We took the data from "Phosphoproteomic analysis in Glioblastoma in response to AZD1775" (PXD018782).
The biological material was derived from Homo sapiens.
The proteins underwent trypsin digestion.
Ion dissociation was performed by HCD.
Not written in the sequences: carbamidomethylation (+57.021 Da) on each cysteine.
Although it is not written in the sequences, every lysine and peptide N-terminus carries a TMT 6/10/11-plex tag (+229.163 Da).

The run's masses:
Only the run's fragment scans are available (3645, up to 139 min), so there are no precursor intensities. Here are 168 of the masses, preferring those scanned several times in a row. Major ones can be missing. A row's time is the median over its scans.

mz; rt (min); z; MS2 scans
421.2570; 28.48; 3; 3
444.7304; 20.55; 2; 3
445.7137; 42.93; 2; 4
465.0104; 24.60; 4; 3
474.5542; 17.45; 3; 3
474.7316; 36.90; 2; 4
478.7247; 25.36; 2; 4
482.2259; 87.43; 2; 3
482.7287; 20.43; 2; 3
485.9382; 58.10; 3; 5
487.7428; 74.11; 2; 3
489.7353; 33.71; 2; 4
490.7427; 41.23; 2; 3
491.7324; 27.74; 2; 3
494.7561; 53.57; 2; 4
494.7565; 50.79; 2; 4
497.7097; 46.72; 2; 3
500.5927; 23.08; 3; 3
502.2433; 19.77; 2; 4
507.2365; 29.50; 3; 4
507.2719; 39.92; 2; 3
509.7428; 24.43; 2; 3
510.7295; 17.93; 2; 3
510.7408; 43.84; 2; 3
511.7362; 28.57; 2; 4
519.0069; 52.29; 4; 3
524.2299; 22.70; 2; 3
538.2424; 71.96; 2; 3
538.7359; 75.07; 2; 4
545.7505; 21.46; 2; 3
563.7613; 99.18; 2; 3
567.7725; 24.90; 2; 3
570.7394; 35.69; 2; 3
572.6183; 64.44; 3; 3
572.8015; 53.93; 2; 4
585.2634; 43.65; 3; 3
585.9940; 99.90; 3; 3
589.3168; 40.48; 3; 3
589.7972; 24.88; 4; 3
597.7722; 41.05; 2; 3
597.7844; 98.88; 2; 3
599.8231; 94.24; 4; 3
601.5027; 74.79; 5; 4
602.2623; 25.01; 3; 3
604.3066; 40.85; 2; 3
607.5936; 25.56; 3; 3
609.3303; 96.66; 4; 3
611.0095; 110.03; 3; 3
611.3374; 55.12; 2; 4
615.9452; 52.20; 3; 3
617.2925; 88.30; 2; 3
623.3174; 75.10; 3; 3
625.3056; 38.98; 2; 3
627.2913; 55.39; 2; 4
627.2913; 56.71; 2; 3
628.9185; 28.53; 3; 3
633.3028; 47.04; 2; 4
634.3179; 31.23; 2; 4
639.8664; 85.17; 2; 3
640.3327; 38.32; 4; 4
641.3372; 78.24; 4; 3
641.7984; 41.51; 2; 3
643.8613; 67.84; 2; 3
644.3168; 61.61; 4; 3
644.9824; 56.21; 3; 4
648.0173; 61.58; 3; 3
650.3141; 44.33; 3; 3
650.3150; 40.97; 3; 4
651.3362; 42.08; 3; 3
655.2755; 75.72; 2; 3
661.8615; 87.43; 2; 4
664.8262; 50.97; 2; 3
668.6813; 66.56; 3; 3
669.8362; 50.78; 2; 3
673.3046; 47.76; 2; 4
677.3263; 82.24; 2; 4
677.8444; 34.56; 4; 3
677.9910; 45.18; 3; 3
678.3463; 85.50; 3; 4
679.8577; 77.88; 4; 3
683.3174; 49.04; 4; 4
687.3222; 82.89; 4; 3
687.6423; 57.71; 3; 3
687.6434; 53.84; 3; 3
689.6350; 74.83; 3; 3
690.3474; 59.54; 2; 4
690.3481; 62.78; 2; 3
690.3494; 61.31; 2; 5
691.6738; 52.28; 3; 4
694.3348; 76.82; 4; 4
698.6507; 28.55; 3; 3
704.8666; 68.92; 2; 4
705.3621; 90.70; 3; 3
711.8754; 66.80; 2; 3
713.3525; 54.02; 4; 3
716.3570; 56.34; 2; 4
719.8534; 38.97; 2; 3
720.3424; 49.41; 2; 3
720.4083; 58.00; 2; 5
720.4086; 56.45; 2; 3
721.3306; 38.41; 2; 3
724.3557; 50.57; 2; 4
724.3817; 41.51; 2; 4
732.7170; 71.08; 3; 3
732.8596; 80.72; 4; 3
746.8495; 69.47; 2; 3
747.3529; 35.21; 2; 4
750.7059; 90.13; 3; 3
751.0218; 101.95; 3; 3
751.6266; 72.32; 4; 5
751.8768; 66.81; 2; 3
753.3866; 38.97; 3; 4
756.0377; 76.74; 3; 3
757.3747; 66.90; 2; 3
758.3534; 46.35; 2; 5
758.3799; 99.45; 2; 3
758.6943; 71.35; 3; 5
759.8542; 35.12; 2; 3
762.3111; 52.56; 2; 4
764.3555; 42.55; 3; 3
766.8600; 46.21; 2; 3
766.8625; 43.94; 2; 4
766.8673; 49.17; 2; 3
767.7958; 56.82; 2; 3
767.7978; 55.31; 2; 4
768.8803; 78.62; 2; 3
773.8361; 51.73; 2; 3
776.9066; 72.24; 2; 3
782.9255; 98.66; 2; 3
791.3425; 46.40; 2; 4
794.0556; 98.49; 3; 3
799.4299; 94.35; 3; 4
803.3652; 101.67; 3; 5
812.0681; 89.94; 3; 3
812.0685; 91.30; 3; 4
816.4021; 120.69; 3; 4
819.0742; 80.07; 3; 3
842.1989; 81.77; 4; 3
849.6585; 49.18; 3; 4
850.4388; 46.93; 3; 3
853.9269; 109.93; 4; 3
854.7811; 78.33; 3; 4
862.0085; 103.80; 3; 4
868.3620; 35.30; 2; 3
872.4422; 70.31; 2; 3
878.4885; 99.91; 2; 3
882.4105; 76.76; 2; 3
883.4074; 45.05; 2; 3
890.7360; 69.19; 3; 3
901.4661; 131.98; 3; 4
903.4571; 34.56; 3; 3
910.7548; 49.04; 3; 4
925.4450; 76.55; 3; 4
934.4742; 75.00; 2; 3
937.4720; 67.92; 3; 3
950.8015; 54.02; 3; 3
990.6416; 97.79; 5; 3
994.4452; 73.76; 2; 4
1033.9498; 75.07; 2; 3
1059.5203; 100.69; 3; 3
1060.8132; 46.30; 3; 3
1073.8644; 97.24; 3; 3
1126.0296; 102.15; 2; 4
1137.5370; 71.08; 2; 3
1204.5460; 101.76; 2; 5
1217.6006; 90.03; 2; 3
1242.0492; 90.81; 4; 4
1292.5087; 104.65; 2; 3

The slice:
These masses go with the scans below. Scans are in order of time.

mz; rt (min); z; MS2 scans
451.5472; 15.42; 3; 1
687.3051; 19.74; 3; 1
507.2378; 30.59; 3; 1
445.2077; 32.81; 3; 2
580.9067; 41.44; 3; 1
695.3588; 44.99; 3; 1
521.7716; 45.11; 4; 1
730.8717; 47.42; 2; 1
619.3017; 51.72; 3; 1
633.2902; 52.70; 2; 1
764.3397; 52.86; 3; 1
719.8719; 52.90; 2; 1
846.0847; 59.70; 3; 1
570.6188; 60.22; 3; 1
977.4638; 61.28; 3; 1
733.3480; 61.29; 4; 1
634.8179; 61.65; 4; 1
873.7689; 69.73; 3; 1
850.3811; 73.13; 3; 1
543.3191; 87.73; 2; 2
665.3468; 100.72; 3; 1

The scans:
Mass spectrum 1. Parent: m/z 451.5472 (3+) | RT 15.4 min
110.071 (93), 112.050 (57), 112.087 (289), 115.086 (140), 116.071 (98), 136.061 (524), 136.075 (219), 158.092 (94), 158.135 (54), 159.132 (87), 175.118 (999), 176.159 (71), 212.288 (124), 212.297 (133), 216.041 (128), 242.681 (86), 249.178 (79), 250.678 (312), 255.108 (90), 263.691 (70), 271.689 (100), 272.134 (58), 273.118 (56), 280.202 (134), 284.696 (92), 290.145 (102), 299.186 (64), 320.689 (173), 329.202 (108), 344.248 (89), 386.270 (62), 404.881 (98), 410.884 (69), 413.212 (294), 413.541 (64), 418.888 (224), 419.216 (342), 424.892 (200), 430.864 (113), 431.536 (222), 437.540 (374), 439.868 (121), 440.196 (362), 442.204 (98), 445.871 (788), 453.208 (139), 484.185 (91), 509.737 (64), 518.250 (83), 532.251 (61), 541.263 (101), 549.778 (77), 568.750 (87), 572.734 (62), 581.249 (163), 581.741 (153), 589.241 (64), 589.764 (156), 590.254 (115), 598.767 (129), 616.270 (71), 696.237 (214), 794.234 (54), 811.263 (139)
Top hit: RRDY[+79.9663]YDR [likely, 75%]; else RRDYY[+79.9663]DR [unlikely, 20%]
These differ only in where the modification sits.
Assigned peaks under the best match: y1 = 175.118; y2 = 290.145; y3 = 453.208; y4 = 696.237; y5 = 811.263; y6++ = 484.185; b1 = 386.270; b2++ = 271.689; b3++ = 329.202; b5++ = 532.251; b6++ = 589.764; y1-NH3 = 158.092; y2-H2O = 272.134; y2-NH3 = 273.118; y5-NH3 = 794.234; b3-NH3++ = 320.689; b4-NH3++ = 442.204; b6-NH3++ = 581.249; p-H3PO4+++ = 418.888; p-NH3+++ = 445.871; R-NH3 immonium = 112.087; Y immonium = 136.075; Y(ph) immonium = 216.041

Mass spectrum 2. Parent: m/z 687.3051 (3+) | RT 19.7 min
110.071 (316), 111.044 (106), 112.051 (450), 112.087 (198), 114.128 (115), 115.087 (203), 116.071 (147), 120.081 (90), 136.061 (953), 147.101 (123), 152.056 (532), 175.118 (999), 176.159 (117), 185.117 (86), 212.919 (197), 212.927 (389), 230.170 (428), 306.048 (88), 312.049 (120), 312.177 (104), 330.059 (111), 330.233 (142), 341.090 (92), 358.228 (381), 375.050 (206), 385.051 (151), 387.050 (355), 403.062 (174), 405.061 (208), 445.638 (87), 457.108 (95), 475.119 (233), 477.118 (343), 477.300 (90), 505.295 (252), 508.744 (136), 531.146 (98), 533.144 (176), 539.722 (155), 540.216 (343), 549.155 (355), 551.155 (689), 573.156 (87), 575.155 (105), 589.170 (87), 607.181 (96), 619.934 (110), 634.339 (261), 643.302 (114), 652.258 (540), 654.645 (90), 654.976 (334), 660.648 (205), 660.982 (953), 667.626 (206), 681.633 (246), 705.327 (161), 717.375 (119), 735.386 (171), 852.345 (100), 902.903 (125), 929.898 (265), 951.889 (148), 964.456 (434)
Top hit: QFETNDQCRPY[+79.9663]HR [confident, 99%]
Assigned peaks: y1 = 175.118; y2 = 312.177; y4 = 652.258; b1 = 358.228; b2 = 505.295; b3 = 634.339; b4 = 735.386; b6 = 964.456; y7-NH3++ = 540.216; b4-H2O = 717.375; a1 = 330.233; a2 = 477.300; p-H3PO4+++ = 654.645; p-NH3+++ = 681.633; H immonium = 110.071; R-NH3 immonium = 112.087; F immonium = 120.081; cleaved tag = 230.170

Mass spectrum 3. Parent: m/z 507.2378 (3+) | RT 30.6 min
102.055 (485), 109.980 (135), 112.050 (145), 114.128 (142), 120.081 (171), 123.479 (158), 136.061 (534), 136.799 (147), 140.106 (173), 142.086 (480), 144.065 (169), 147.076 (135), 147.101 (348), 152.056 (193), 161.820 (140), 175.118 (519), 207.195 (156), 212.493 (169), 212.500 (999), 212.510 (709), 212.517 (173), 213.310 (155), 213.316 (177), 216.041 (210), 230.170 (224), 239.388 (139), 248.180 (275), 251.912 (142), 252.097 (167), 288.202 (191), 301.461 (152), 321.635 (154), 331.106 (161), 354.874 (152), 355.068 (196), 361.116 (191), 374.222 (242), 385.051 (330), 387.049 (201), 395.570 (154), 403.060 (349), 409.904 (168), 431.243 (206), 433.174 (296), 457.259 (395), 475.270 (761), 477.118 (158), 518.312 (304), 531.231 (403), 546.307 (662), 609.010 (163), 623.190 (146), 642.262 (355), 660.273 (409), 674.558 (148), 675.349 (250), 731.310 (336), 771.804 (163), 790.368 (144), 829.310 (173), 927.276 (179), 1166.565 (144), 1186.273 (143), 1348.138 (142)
Top hit: GSTAENAEY[+79.9663]LR [confident, 99%]
Assigned peaks: y1 = 175.118; y2 = 288.202; y3 = 531.231; y4 = 660.273; y5 = 731.310; b2 = 374.222; b3 = 475.270; b4 = 546.307; b5 = 675.349; y4-H2O = 642.262; y4-H2O++ = 321.635; b3-H2O = 457.259; a4 = 518.312; E immonium = 102.055; Y(ph) immonium = 216.041; cleaved tag = 230.170

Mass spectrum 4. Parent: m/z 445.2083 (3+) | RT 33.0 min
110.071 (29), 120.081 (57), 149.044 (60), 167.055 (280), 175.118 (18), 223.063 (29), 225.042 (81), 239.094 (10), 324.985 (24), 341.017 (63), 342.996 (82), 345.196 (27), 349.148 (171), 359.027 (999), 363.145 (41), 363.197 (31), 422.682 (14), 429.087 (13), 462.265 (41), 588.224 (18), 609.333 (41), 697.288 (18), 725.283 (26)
Top hit: DY[+79.9663]HFVTSR [confident, 99%]
Assigned peaks: y1 = 175.118; y3 = 363.197; y4 = 462.265; y5 = 609.333; b1 = 345.196; b2 = 588.224; b3 = 725.283; b3++ = 363.145; a3 = 697.288; H immonium = 110.071; F immonium = 120.081

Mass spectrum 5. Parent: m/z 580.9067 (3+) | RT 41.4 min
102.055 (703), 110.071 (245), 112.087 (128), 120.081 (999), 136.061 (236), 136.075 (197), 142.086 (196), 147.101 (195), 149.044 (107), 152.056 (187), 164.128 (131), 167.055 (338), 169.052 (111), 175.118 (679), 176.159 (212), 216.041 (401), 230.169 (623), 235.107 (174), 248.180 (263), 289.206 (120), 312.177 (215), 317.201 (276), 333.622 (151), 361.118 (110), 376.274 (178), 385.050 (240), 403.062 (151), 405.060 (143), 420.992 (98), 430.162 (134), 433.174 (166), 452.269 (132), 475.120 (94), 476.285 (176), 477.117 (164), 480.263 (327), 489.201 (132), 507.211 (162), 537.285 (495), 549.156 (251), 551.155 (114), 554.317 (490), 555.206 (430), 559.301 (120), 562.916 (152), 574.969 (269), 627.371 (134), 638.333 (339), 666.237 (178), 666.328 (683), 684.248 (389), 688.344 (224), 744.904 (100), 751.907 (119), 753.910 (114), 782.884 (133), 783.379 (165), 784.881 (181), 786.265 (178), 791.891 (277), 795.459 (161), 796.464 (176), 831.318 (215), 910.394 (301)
Top hit: SYGEEDFEY[+79.9663]HR [confident, 99%]
Assigned peaks: y1 = 175.118; y2 = 312.177; y3 = 555.206; y4 = 684.248; y5 = 831.318; b1 = 317.201; b2 = 480.263; b3 = 537.285; b4 = 666.328; b6 = 910.394; y4-H2O = 666.237; y4-H2O++ = 333.622; a1 = 289.206; a2 = 452.269; a4 = 638.333; E immonium = 102.055; H immonium = 110.071; R-NH3 immonium = 112.087; F immonium = 120.081; Y immonium = 136.075; Y(ph) immonium = 216.041; cleaved tag = 230.169

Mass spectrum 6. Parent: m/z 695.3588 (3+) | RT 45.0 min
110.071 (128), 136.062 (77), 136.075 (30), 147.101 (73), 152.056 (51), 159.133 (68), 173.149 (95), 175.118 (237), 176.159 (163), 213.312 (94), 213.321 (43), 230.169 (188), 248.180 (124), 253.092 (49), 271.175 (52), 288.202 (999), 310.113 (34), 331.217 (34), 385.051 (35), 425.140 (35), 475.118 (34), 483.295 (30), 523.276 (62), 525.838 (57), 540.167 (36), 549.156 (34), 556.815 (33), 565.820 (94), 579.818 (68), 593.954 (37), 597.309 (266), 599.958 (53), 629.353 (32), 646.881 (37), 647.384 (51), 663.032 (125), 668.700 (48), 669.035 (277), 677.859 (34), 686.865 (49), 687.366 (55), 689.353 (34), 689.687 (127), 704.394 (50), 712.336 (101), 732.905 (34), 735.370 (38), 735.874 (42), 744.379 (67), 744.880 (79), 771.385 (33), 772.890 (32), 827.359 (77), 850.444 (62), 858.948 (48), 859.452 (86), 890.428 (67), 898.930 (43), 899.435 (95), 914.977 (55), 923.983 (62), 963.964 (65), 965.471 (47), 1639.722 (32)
Top hit: TKY[+79.9663]NLVDDGHDLR [confident, 99%]
Assigned peaks: y1 = 175.118; y2 = 288.202; y5 = 597.309; y6 = 712.336; y7 = 827.359; b1 = 331.217; b4++ = 523.276; b5++ = 579.818; b6++ = 629.353; b7++ = 686.865; b8++ = 744.379; b9++ = 772.890; b11++ = 898.930; y2-NH3 = 271.175; b7-H2O++ = 677.859; b8-H2O++ = 735.370; p-H2O+++ = 689.353; internal-HD = 253.092; internal-DGH = 310.113; internal-DDGH = 425.140; H immonium = 110.071; Y immonium = 136.075; cleaved tag = 230.169; b7++ 13C = 687.366; b8-H2O++ 13C = 735.874; b8++ 13C = 744.880

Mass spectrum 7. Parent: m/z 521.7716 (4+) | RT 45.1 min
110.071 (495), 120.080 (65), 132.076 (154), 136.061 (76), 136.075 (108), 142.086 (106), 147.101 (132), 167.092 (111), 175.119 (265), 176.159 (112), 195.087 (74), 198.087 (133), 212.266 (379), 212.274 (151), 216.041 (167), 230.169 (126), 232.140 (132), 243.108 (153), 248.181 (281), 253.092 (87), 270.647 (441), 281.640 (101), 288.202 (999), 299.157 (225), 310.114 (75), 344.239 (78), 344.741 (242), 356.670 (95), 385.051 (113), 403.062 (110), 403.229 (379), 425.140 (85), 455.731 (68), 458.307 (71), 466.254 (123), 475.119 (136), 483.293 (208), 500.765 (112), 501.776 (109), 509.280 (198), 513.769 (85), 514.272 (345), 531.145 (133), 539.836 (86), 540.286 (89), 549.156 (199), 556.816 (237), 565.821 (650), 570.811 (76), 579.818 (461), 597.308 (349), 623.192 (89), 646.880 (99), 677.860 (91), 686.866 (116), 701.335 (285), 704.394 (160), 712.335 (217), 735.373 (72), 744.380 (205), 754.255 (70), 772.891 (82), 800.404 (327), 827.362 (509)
The same neutral mass as scan 6, at another charge and at about the same time. Shared peaks include that scan's b7++, b8++, b9++, y1, y2, y5, y6 and y7.
Top hit: TKY[+79.9663]NLVDDGHDLR [confident, 99%]
Assigned peaks: y1 = 175.119; y2 = 288.202; y3 = 403.229; y4 = 540.286; y4++ = 270.647; y5 = 597.308; y5++ = 299.157; y6 = 712.335; y6++ = 356.670; y7 = 827.362; b2++ = 344.741; b3++ = 466.254; b5++ = 579.818; b7++ = 686.866; b8++ = 744.380; b9++ = 772.891; b4-H2O++ = 514.272; b5-H2O++ = 570.811; b7-H2O++ = 677.860; b8-H2O++ = 735.373; internal-GH-CO = 167.092; internal-GH = 195.087; internal-HD = 253.092; internal-DGH = 310.114; internal-DDGH = 425.140; H immonium = 110.071; Y immonium = 136.075; Y(ph) immonium = 216.041; cleaved tag = 230.169

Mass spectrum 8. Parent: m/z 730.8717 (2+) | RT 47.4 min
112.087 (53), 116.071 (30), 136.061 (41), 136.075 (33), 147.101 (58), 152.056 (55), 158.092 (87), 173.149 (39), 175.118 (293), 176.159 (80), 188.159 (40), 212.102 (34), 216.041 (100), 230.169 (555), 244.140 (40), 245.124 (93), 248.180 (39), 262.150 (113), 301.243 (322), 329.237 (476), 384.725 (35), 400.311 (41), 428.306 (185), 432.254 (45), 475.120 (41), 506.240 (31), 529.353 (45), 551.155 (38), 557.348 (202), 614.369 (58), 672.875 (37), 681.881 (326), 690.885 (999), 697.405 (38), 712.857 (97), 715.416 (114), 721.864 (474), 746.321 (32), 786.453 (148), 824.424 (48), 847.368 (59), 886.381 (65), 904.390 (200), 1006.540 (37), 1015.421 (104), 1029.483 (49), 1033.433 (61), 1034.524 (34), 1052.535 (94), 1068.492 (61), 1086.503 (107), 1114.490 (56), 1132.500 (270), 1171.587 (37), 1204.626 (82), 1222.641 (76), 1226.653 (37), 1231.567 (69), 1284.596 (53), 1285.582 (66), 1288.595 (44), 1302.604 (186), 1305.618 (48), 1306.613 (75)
Top hit: VVEGTAY[+79.9663]GLSR [confident, 99%]
Assigned peaks: y1 = 175.118; y2 = 262.150; y4 = 432.254; y6 = 746.321; y7 = 847.368; y8 = 904.390; y9 = 1033.433; y10 = 1132.500; b1 = 329.237; b2 = 428.306; b3 = 557.348; b4 = 614.369; b5 = 715.416; b6 = 786.453; b7 = 1029.483; b8 = 1086.503; y1-NH3 = 158.092; y2-H2O = 244.140; y2-NH3 = 245.124; y8-H2O = 886.381; y9-H2O = 1015.421; y10-H2O = 1114.490; b5-H2O = 697.405; b8-H2O = 1068.492; a1 = 301.243; a2 = 400.311; a3 = 529.353; p-H3PO4++ = 681.881; p-H2O++ = 721.864; R-NH3 immonium = 112.087; Y immonium = 136.075; Y(ph) immonium = 216.041; cleaved tag = 230.169

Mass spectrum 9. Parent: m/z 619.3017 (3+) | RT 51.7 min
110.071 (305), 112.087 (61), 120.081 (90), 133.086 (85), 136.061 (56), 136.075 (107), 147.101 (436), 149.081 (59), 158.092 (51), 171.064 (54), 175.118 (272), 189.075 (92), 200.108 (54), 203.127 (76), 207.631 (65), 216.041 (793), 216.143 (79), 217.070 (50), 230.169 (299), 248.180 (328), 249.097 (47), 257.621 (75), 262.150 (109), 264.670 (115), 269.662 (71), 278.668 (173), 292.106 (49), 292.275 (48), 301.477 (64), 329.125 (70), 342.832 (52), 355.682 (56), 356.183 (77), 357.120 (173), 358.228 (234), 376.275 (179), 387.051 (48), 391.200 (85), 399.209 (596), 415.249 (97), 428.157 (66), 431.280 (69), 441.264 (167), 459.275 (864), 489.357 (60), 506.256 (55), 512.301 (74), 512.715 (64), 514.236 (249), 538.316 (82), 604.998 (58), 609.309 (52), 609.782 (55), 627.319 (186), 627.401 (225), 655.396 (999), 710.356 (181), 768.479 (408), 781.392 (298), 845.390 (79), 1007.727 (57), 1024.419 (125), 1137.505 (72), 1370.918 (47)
Top hit: QTPVLY[+79.9663]AM[+15.9949]LDHSR [confident, 99%]
Assigned peaks: y1 = 175.118; y2 = 262.150; y3 = 399.209; y3++ = 200.108; y4 = 514.236; y4++ = 257.621; y5 = 627.319; y7 = 845.390; b1 = 358.228; b2 = 459.275; b4 = 655.396; b5 = 768.479; y1-NH3 = 158.092; y5-H2O = 609.309; y6-CH4SO = 710.356; y7-CH4SO = 781.392; y8-CH4SO = 1024.419; y9-CH4SO = 1137.505; b2-H2O = 441.264; b3-H2O = 538.316; a2 = 431.280; a4 = 627.401; internal-LY[+79.9663]-CO = 329.125; internal-LY[+79.9663] = 357.120; internal-LY[+79.9663]A = 428.157; H immonium = 110.071; R-NH3 immonium = 112.087; Y immonium = 136.075; Y(ph) immonium = 216.041; cleaved tag = 230.169

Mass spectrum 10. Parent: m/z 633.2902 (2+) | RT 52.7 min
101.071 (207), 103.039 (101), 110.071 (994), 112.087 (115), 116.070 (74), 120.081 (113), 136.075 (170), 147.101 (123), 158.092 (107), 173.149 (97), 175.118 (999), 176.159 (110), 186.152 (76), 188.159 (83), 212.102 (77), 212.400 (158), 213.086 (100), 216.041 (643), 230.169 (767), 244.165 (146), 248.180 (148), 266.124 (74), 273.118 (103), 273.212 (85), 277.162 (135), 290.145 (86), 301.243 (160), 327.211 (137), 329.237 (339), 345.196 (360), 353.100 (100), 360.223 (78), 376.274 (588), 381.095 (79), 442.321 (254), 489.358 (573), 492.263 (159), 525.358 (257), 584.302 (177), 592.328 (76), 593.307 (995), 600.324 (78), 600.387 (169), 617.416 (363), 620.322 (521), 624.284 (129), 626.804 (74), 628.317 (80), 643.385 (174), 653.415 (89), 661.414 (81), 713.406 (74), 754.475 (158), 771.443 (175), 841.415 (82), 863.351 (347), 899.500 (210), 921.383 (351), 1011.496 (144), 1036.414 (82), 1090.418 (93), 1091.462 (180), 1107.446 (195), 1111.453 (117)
Top hit: DFQY[+79.9663]IDR [confident, 99%]
Assigned peaks: y1 = 175.118; y2 = 290.145; y6 = 921.383; b1 = 345.196; b2 = 492.263; b3 = 620.322; b4 = 863.351; b6 = 1091.462; y1-NH3 = 158.092; y2-NH3 = 273.118; a3 = 592.328; p-H3PO4++ = 584.302; p-H2O++ = 624.284; Q immonium = 101.071; R-NH3 immonium = 112.087; F immonium = 120.081; Y immonium = 136.075; Y(ph) immonium = 216.041; cleaved tag = 230.169

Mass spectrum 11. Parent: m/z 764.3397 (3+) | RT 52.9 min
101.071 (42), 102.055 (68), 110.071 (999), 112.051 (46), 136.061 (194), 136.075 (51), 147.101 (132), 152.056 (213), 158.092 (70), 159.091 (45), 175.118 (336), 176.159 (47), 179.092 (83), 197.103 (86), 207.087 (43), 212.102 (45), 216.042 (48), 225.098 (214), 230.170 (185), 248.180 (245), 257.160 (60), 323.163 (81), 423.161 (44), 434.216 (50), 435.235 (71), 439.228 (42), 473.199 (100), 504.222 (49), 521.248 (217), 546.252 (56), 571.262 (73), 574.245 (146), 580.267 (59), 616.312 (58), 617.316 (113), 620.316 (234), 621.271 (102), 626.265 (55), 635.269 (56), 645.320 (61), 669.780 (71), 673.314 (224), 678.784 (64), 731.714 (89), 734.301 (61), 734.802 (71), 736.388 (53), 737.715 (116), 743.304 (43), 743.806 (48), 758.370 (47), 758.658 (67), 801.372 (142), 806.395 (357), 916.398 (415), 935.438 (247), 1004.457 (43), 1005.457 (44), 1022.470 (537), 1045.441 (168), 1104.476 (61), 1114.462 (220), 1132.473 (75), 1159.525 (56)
Top hit: Y[+79.9663]TVQDESHSEWVSCVR [confident, 99%]
Assigned peaks: y1 = 175.118; y3 = 434.216; y4 = 521.248; y5 = 620.316; y6 = 806.395; y7 = 935.438; y8 = 1022.470; y9 = 1159.525; y9++ = 580.267; b1 = 473.199; b2 = 574.245; b3 = 673.314; b4 = 801.372; b5 = 916.398; b6 = 1045.441; b7 = 1132.473; b8++ = 635.269; b9++ = 678.784; b10++ = 743.304; y1-NH3 = 158.092; y2-NH3 = 257.160; y4-NH3 = 504.222; y8-H2O = 1004.457; y9-H2O++ = 571.262; b7-H2O = 1114.462; b8-H2O++ = 626.265; b9-H2O++ = 669.780; b10-H2O++ = 734.301; a2 = 546.252; a3 = 645.320; a7 = 1104.476; p-NH3+++ = 758.658; internal-SH-CO = 197.103; internal-SH-H2O = 207.087; internal-SH = 225.098; Q immonium = 101.071; E immonium = 102.055; H immonium = 110.071; Y immonium = 136.075; W immonium = 159.091; Y(ph) immonium = 216.042; cleaved tag = 230.170; b10-H2O++ 13C = 734.802; b10++ 13C = 743.806; y8-H2O 13C = 1005.457

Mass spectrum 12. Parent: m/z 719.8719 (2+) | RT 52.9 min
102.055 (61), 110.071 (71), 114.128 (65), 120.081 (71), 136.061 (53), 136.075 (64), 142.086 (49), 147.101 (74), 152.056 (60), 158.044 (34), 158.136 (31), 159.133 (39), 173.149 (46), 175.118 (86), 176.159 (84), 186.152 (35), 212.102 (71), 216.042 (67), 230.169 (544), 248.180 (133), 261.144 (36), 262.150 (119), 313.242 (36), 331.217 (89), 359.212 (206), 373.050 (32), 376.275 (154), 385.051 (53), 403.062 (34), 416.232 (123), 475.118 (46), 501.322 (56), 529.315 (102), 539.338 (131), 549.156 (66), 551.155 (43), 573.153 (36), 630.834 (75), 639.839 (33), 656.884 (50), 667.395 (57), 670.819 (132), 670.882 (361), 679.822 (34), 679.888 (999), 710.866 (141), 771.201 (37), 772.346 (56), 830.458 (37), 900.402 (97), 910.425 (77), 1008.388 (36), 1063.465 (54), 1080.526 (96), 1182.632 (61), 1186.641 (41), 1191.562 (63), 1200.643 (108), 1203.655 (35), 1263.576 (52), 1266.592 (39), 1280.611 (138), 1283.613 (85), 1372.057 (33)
Top hit: EGLY[+79.9663]QYK [confident, 99%]
Assigned peaks: y1 = 376.275; y2 = 539.338; y3 = 667.395; y4 = 910.425; y6 = 1080.526; b1 = 359.212; b2 = 416.232; b3 = 529.315; b4 = 772.346; b5 = 900.402; b6 = 1063.465; a1 = 331.217; a3 = 501.322; p-H3PO4++ = 670.882; p-H2O++ = 710.866; E immonium = 102.055; Y immonium = 136.075; Y(ph) immonium = 216.042; cleaved tag = 230.169

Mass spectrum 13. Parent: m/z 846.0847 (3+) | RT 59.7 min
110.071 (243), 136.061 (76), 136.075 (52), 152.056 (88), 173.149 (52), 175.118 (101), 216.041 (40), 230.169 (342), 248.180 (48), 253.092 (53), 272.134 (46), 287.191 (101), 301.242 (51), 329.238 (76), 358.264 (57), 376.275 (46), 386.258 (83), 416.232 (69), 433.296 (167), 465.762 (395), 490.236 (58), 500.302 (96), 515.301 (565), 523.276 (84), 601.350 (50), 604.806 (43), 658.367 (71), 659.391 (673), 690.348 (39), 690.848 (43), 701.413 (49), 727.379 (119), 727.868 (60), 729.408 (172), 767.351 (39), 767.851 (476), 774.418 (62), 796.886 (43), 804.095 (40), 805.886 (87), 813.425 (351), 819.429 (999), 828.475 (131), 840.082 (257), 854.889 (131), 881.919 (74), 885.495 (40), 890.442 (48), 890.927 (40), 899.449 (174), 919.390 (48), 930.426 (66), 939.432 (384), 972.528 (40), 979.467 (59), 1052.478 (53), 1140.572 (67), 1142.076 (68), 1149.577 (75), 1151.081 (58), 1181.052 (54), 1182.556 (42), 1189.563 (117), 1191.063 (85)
Top hit: GVNTGAVGSY[+79.9663]IYDRDPEGK [probable, 90%]; else GVNTGAVGSYIY[+79.9663]DRDPEGK [unlikely, 5%]
These differ only in where the modification sits.
Assigned peaks under the best match: y1 = 376.275; y2 = 433.296; y4 = 659.391; y5 = 774.418; y6++ = 465.762; y7++ = 523.276; y8++ = 604.806; y12++ = 854.889; b1 = 287.191; b2 = 386.258; b3 = 500.302; b4 = 601.350; b5 = 658.367; b6 = 729.408; b7 = 828.475; b8 = 885.495; b9 = 972.528; b14++ = 881.919; b15++ = 939.432; b17++ = 1052.478; b15-H2O++ = 930.426; a2 = 358.264; a6 = 701.413; p-H3PO4+++ = 813.425; p-H2O+++ = 840.082; internal-DR = 272.134; Y immonium = 136.075; Y(ph) immonium = 216.041; cleaved tag = 230.169

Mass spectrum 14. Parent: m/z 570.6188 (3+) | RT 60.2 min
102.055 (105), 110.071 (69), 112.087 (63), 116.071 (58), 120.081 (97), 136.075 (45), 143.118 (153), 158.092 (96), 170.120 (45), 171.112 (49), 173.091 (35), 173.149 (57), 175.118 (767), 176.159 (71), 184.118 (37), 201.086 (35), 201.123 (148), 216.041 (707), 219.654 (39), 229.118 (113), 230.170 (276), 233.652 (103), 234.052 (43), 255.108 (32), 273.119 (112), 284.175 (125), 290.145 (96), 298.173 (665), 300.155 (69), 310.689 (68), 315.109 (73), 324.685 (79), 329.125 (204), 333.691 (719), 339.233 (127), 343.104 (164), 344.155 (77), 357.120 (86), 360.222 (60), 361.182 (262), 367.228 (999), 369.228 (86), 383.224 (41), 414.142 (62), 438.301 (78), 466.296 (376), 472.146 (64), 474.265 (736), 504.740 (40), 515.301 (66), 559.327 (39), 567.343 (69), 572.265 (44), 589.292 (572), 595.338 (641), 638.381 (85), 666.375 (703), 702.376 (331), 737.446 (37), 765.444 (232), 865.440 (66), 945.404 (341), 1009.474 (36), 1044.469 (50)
Top hit: HVEAVY[+79.9663]IDIADR [confident, 99%]
Assigned peaks: y1 = 175.118; y2 = 290.145; y3 = 361.182; y4 = 474.265; y5 = 589.292; y6 = 702.376; y7 = 945.404; y8 = 1044.469; b1 = 367.228; b1++ = 184.118; b2 = 466.296; b2++ = 233.652; b3 = 595.338; b3++ = 298.173; b4 = 666.375; b4++ = 333.691; b5 = 765.444; b5++ = 383.224; b6++ = 504.740; y1-NH3 = 158.092; y2-NH3 = 273.119; y3-NH3 = 344.155; y5-NH3 = 572.265; b4-H2O++ = 324.685; a1 = 339.233; a2 = 438.301; a3 = 567.343; a4 = 638.381; a5 = 737.446; internal-AV-CO = 143.118; internal-AV = 171.112; internal-EA-CO = 173.091; internal-EA = 201.086; internal-VE-CO = 201.123; internal-VE = 229.118; internal-VEA = 300.155; internal-VY[+79.9663]-CO = 315.109; internal-Y[+79.9663]I-CO = 329.125; internal-VY[+79.9663] = 343.104; internal-Y[+79.9663]I = 357.120; internal-AVY[+79.9663] = 414.142; internal-Y[+79.9663]ID = 472.146; E immonium = 102.055; H immonium = 110.071; R-NH3 immonium = 112.087; Y immonium = 136.075; Y(ph) immonium = 216.041; cleaved tag = 230.170

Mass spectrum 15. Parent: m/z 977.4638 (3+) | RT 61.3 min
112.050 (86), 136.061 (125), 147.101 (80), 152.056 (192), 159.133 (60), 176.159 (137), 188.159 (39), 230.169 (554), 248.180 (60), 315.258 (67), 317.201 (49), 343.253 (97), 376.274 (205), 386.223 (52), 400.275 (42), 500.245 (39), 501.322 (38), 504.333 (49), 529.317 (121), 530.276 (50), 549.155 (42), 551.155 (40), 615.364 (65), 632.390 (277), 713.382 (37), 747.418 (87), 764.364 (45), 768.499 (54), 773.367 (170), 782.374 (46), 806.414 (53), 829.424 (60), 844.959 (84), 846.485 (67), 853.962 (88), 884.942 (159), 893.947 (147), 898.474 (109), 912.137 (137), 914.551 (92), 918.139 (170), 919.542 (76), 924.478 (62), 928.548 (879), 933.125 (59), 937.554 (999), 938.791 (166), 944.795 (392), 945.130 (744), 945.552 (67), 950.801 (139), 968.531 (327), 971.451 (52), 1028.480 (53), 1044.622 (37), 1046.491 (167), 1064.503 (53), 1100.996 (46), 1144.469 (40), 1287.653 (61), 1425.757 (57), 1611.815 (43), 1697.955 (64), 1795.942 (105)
Top hit: SSGS[+79.9663]GSSVADERVDY[+79.9663]VVVDQQK [unlikely, 30%]; else SSGSGS[+79.9663]SVADERVDY[+79.9663]VVVDQQK [unlikely, 25%]; else SS[+79.9663]GSGSSVADERVDY[+79.9663]VVVDQQK [unlikely, 25%]; else SSGSGSS[+79.9663]VADERVDY[+79.9663]VVVDQQK [unlikely, 10%]
These differ only in where the modification sits.
Assigned peaks under the best match: y1 = 376.274; y2 = 504.333; y3 = 632.390; y4 = 747.418; y5 = 846.485; y6 = 945.552; y7 = 1044.622; y8 = 1287.653; y11++ = 829.424; y12++ = 893.947; b1 = 317.201; b10 = 1144.469; y3-NH3 = 615.364; y12-H2O++ = 884.942; b2-H2O = 386.223; b4-H3PO4 = 530.276; b10-H3PO4 = 1046.491; b14-H3PO4++ = 773.367; b19-H3PO4++ = 1100.996; p-H3PO4+++ = 944.795; p-H2O+++ = 971.451; internal-DERV = 500.245; cleaved tag = 230.169; p-H3PO4+++ 13C = 945.130

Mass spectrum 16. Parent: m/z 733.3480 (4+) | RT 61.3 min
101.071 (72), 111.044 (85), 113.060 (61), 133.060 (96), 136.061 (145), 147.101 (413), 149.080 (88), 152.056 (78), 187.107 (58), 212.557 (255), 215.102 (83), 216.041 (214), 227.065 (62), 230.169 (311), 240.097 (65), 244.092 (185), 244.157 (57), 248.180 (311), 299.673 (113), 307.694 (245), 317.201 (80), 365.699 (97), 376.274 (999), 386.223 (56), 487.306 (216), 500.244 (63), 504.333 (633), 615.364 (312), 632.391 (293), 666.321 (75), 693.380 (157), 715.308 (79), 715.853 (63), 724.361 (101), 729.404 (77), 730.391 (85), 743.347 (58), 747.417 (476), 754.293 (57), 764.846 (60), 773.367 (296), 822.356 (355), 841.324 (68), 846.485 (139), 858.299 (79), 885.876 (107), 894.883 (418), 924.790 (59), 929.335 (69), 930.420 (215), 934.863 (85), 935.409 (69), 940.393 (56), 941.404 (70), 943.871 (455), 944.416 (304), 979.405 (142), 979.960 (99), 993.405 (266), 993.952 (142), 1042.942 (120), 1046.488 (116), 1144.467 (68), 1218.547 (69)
Top hit: SS[+79.9663]GSGSSVADERVDY[+79.9663]VVVDQQK [possible, 50%]; else SSGS[+79.9663]GSSVADERVDY[+79.9663]VVVDQQK [possible, 40%]
These differ only in where the modification sits.
Assigned peaks under the best match: y1 = 376.274; y2 = 504.333; y3 = 632.391; y4 = 747.417; y5 = 846.485; b1 = 317.201; b10 = 1144.467; b12++ = 715.308; b13++ = 764.846; b14++ = 822.356; b15++ = 943.871; b16++ = 993.405; b17++ = 1042.942; y2-NH3 = 487.306; y2-NH3++ = 244.157; y3-NH3 = 615.364; y4-H2O = 729.404; y4-NH3 = 730.391; y4-NH3++ = 365.699; b2-H3PO4 = 386.223; b6-H2O = 754.293; b7-H2O = 841.324; b8-H2O = 940.393; b10-H3PO4 = 1046.488; b12-H3PO4++ = 666.321; b13-H3PO4++ = 715.853; b14-H3PO4++ = 773.367; b15-H3PO4++ = 894.883; b15-H2O++ = 934.863; b16-H3PO4++ = 944.416; b17-H3PO4++ = 993.952; internal-SV = 187.107; internal-VD = 215.102; internal-DQ = 244.092; internal-DERV = 500.244; Q immonium = 101.071; Y(ph) immonium = 216.041; cleaved tag = 230.169

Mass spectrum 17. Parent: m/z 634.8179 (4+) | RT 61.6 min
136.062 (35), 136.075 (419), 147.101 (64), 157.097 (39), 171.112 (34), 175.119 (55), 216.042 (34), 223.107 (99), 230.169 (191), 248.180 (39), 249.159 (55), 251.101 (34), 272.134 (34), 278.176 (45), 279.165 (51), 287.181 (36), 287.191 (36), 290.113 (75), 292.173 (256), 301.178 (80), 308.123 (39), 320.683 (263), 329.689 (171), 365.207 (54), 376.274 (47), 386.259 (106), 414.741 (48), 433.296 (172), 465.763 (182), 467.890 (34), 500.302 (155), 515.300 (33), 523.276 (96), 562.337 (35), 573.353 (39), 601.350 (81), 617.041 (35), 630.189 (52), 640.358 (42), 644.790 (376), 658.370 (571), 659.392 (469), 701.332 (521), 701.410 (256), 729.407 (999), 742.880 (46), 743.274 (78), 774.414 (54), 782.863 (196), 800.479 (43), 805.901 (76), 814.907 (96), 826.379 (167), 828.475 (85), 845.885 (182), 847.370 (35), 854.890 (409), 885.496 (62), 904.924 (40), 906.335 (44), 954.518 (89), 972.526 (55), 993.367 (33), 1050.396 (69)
The same neutral mass as scan 13, in a different charge state, but 2 min later. A modification may sit on another residue here, which would move the fragments between the two sites. Shared peaks include scan 13's b9, y1, y2, y4, y5, y6++, y7++ and y12++.
Top hit: GVNTGAVGSYIY[+79.9663]DRDPEGK [confident, 98%]
Assigned peaks: y1 = 376.274; y2 = 433.296; y3 = 562.337; y4 = 659.392; y5 = 774.414; y6++ = 465.763; y7++ = 523.276; y8++ = 644.790; y9++ = 701.332; y9+++ = 467.890; y10++ = 782.863; y11++ = 826.379; y12++ = 854.890; b1 = 287.191; b2 = 386.259; b3 = 500.302; b4 = 601.350; b5 = 658.370; b6 = 729.407; b7 = 828.475; b8 = 885.496; b9 = 972.526; y12-H2O++ = 845.885; b5-H2O = 640.358; b9-H2O = 954.518; a4 = 573.353; a6 = 701.410; a7 = 800.479; internal-VG = 157.097; internal-AV = 171.112; internal-SY-CO = 223.107; internal-SY = 251.101; internal-DR = 272.134; internal-GSY-H2O = 290.113; internal-GSY = 308.123; internal-Y[+79.9663]DRD = 630.189; Y immonium = 136.075; Y(ph) immonium = 216.042; cleaved tag = 230.169

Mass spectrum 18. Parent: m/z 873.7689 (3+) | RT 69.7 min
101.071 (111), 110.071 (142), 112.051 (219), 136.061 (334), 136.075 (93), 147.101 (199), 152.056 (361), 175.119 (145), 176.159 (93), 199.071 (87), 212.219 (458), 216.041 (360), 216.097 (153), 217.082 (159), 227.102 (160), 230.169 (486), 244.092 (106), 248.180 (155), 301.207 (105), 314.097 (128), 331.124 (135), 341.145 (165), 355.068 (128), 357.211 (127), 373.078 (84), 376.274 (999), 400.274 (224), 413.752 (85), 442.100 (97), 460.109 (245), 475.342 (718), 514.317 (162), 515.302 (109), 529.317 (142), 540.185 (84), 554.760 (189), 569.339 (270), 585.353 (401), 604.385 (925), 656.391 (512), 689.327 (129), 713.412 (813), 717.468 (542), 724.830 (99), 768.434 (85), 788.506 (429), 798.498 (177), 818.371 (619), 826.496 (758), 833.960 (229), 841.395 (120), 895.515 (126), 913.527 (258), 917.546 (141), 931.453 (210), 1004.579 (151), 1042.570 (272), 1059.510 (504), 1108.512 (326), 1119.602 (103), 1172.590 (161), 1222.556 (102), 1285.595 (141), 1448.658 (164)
Top hit: AVNAAGLSEY[+79.9663]SQDSEAIEVK [confident, 98%]
Assigned peaks: y1 = 376.274; y2 = 475.342; y3 = 604.385; y4 = 717.468; y5 = 788.506; y6 = 917.546; y7 = 1004.579; y8 = 1119.602; b1 = 301.207; b2 = 400.274; b3 = 514.317; b4 = 585.353; b5 = 656.391; b6 = 713.412; b7 = 826.496; b8 = 913.527; b9 = 1042.570; b10 = 1285.595; b8-H2O = 895.515; a7 = 798.498; internal-SE-H2O = 199.071; internal-SQ = 216.097; internal-SE = 217.082; internal-QD = 244.092; internal-SQD = 331.124; internal-EY[+79.9663]-H2O = 355.068; internal-EY[+79.9663] = 373.078; internal-SEY[+79.9663]-H2O = 442.100; internal-SEY[+79.9663] = 460.109; Q immonium = 101.071; Y immonium = 136.075; Y(ph) immonium = 216.041; cleaved tag = 230.169

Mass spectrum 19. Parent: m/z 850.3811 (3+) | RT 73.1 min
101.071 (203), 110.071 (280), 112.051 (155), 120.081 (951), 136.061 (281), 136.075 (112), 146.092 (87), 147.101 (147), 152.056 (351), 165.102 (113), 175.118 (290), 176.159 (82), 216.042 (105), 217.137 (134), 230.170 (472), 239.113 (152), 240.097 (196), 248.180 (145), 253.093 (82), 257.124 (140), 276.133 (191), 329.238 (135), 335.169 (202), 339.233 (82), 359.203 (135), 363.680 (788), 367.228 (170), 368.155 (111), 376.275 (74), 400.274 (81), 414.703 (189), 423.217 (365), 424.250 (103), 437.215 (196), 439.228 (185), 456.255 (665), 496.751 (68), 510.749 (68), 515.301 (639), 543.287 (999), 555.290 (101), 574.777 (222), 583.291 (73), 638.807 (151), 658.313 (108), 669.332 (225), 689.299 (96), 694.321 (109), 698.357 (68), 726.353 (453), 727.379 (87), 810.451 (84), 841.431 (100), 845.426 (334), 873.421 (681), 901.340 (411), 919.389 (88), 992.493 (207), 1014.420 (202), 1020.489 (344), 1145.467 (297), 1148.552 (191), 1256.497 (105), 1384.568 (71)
Top hit: HGMNGFFQQQMIY[+79.9663]DSPPSR [confident, 99%]
Assigned peaks: y1 = 175.118; y3 = 359.203; y4 = 456.255; y5 = 543.287; y6 = 658.313; y7 = 901.340; y8 = 1014.420; y9 = 1145.467; b1 = 367.228; b2 = 424.250; b3 = 555.290; b4 = 669.332; b4++ = 335.169; b5 = 726.353; b5++ = 363.680; b6 = 873.421; b6++ = 437.215; b7 = 1020.489; b7++ = 510.749; b8 = 1148.552; b8++ = 574.777; b9++ = 638.807; y4-NH3 = 439.228; y10-NH3 = 1256.497; y11-NH3 = 1384.568; b10-NH3++ = 694.321; a1 = 339.233; a5 = 698.357; a6 = 845.426; a7 = 992.493; internal-QQ = 257.124; internal-FQ = 276.133; Q immonium = 101.071; H immonium = 110.071; F immonium = 120.081; Y immonium = 136.075; Y(ph) immonium = 216.042; cleaved tag = 230.170

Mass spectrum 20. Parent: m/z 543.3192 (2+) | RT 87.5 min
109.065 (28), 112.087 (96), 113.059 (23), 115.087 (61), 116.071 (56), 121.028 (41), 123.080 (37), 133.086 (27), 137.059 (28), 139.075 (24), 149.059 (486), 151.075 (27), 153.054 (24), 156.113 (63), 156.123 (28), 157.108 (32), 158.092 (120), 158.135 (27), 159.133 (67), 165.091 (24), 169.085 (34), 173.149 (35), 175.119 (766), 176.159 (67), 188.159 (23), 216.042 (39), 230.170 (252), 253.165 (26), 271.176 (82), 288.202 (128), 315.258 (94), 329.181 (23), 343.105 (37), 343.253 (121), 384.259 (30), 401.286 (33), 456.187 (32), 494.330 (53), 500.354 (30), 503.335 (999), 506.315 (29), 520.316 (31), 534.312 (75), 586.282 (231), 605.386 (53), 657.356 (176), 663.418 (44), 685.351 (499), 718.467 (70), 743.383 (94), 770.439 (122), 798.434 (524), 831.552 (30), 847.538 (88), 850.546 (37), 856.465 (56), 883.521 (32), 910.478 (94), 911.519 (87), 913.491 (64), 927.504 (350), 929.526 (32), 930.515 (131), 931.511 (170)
Top hit: unknown

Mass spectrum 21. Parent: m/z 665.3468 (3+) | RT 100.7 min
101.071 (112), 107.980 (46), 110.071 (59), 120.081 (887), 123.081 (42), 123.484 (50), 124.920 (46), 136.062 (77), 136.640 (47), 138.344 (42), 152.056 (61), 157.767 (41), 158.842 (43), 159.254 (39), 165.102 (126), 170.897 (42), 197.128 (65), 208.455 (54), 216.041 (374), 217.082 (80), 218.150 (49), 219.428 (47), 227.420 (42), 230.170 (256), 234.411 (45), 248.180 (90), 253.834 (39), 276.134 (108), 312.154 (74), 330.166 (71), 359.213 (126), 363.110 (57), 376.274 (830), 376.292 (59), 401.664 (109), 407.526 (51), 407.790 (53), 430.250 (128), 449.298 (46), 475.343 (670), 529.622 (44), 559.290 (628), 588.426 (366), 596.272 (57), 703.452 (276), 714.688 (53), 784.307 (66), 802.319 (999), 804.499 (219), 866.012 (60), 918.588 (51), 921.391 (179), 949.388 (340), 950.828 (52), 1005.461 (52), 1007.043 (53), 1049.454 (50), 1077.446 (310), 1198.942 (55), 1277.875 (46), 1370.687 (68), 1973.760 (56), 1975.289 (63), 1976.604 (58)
Top hit: EAEY[+79.9663]FQLTDLVK [confident, 99%]
Assigned peaks: y1 = 376.274; y2 = 475.343; y3 = 588.426; y4 = 703.452; y5 = 804.499; b1 = 359.213; b2 = 430.250; b3 = 559.290; b4 = 802.319; b5 = 949.388; b6 = 1077.446; b4-H2O = 784.307; a5 = 921.391; a6 = 1049.454; internal-TD = 217.082; internal-FQ = 276.134; internal-LTD-H2O = 312.154; internal-LTD = 330.166; Q immonium = 101.071; F immonium = 120.081; Y(ph) immonium = 216.041; cleaved tag = 230.170

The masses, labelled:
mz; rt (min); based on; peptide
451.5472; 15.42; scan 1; RRDY[+79.9663]YDR (site uncertain)
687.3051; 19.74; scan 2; QFETNDQCRPY[+79.9663]HR
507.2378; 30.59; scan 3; GSTAENAEY[+79.9663]LR
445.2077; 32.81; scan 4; DY[+79.9663]HFVTSR
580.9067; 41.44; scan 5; SYGEEDFEY[+79.9663]HR
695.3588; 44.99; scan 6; TKY[+79.9663]NLVDDGHDLR
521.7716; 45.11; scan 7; TKY[+79.9663]NLVDDGHDLR
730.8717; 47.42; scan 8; VVEGTAY[+79.9663]GLSR
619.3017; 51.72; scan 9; QTPVLY[+79.9663]AM[+15.9949]LDHSR
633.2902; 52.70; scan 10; DFQY[+79.9663]IDR
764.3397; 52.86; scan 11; Y[+79.9663]TVQDESHSEWVSCVR
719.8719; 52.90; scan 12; EGLY[+79.9663]QYK
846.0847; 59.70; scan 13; GVNTGAVGSY[+79.9663]IYDRDPEGK (site uncertain)
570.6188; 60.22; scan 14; HVEAVY[+79.9663]IDIADR
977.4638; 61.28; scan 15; SSGS[+79.9663]GSSVADERVDY[+79.9663]VVVDQQK (site uncertain)
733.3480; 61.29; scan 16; SS[+79.9663]GSGSSVADERVDY[+79.9663]VVVDQQK (site uncertain)
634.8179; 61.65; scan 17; GVNTGAVGSYIY[+79.9663]DRDPEGK
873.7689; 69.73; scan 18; AVNAAGLSEY[+79.9663]SQDSEAIEVK
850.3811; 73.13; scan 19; HGMNGFFQQQMIY[+79.9663]DSPPSR
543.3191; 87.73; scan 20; no label
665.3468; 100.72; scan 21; EAEY[+79.9663]FQLTDLVK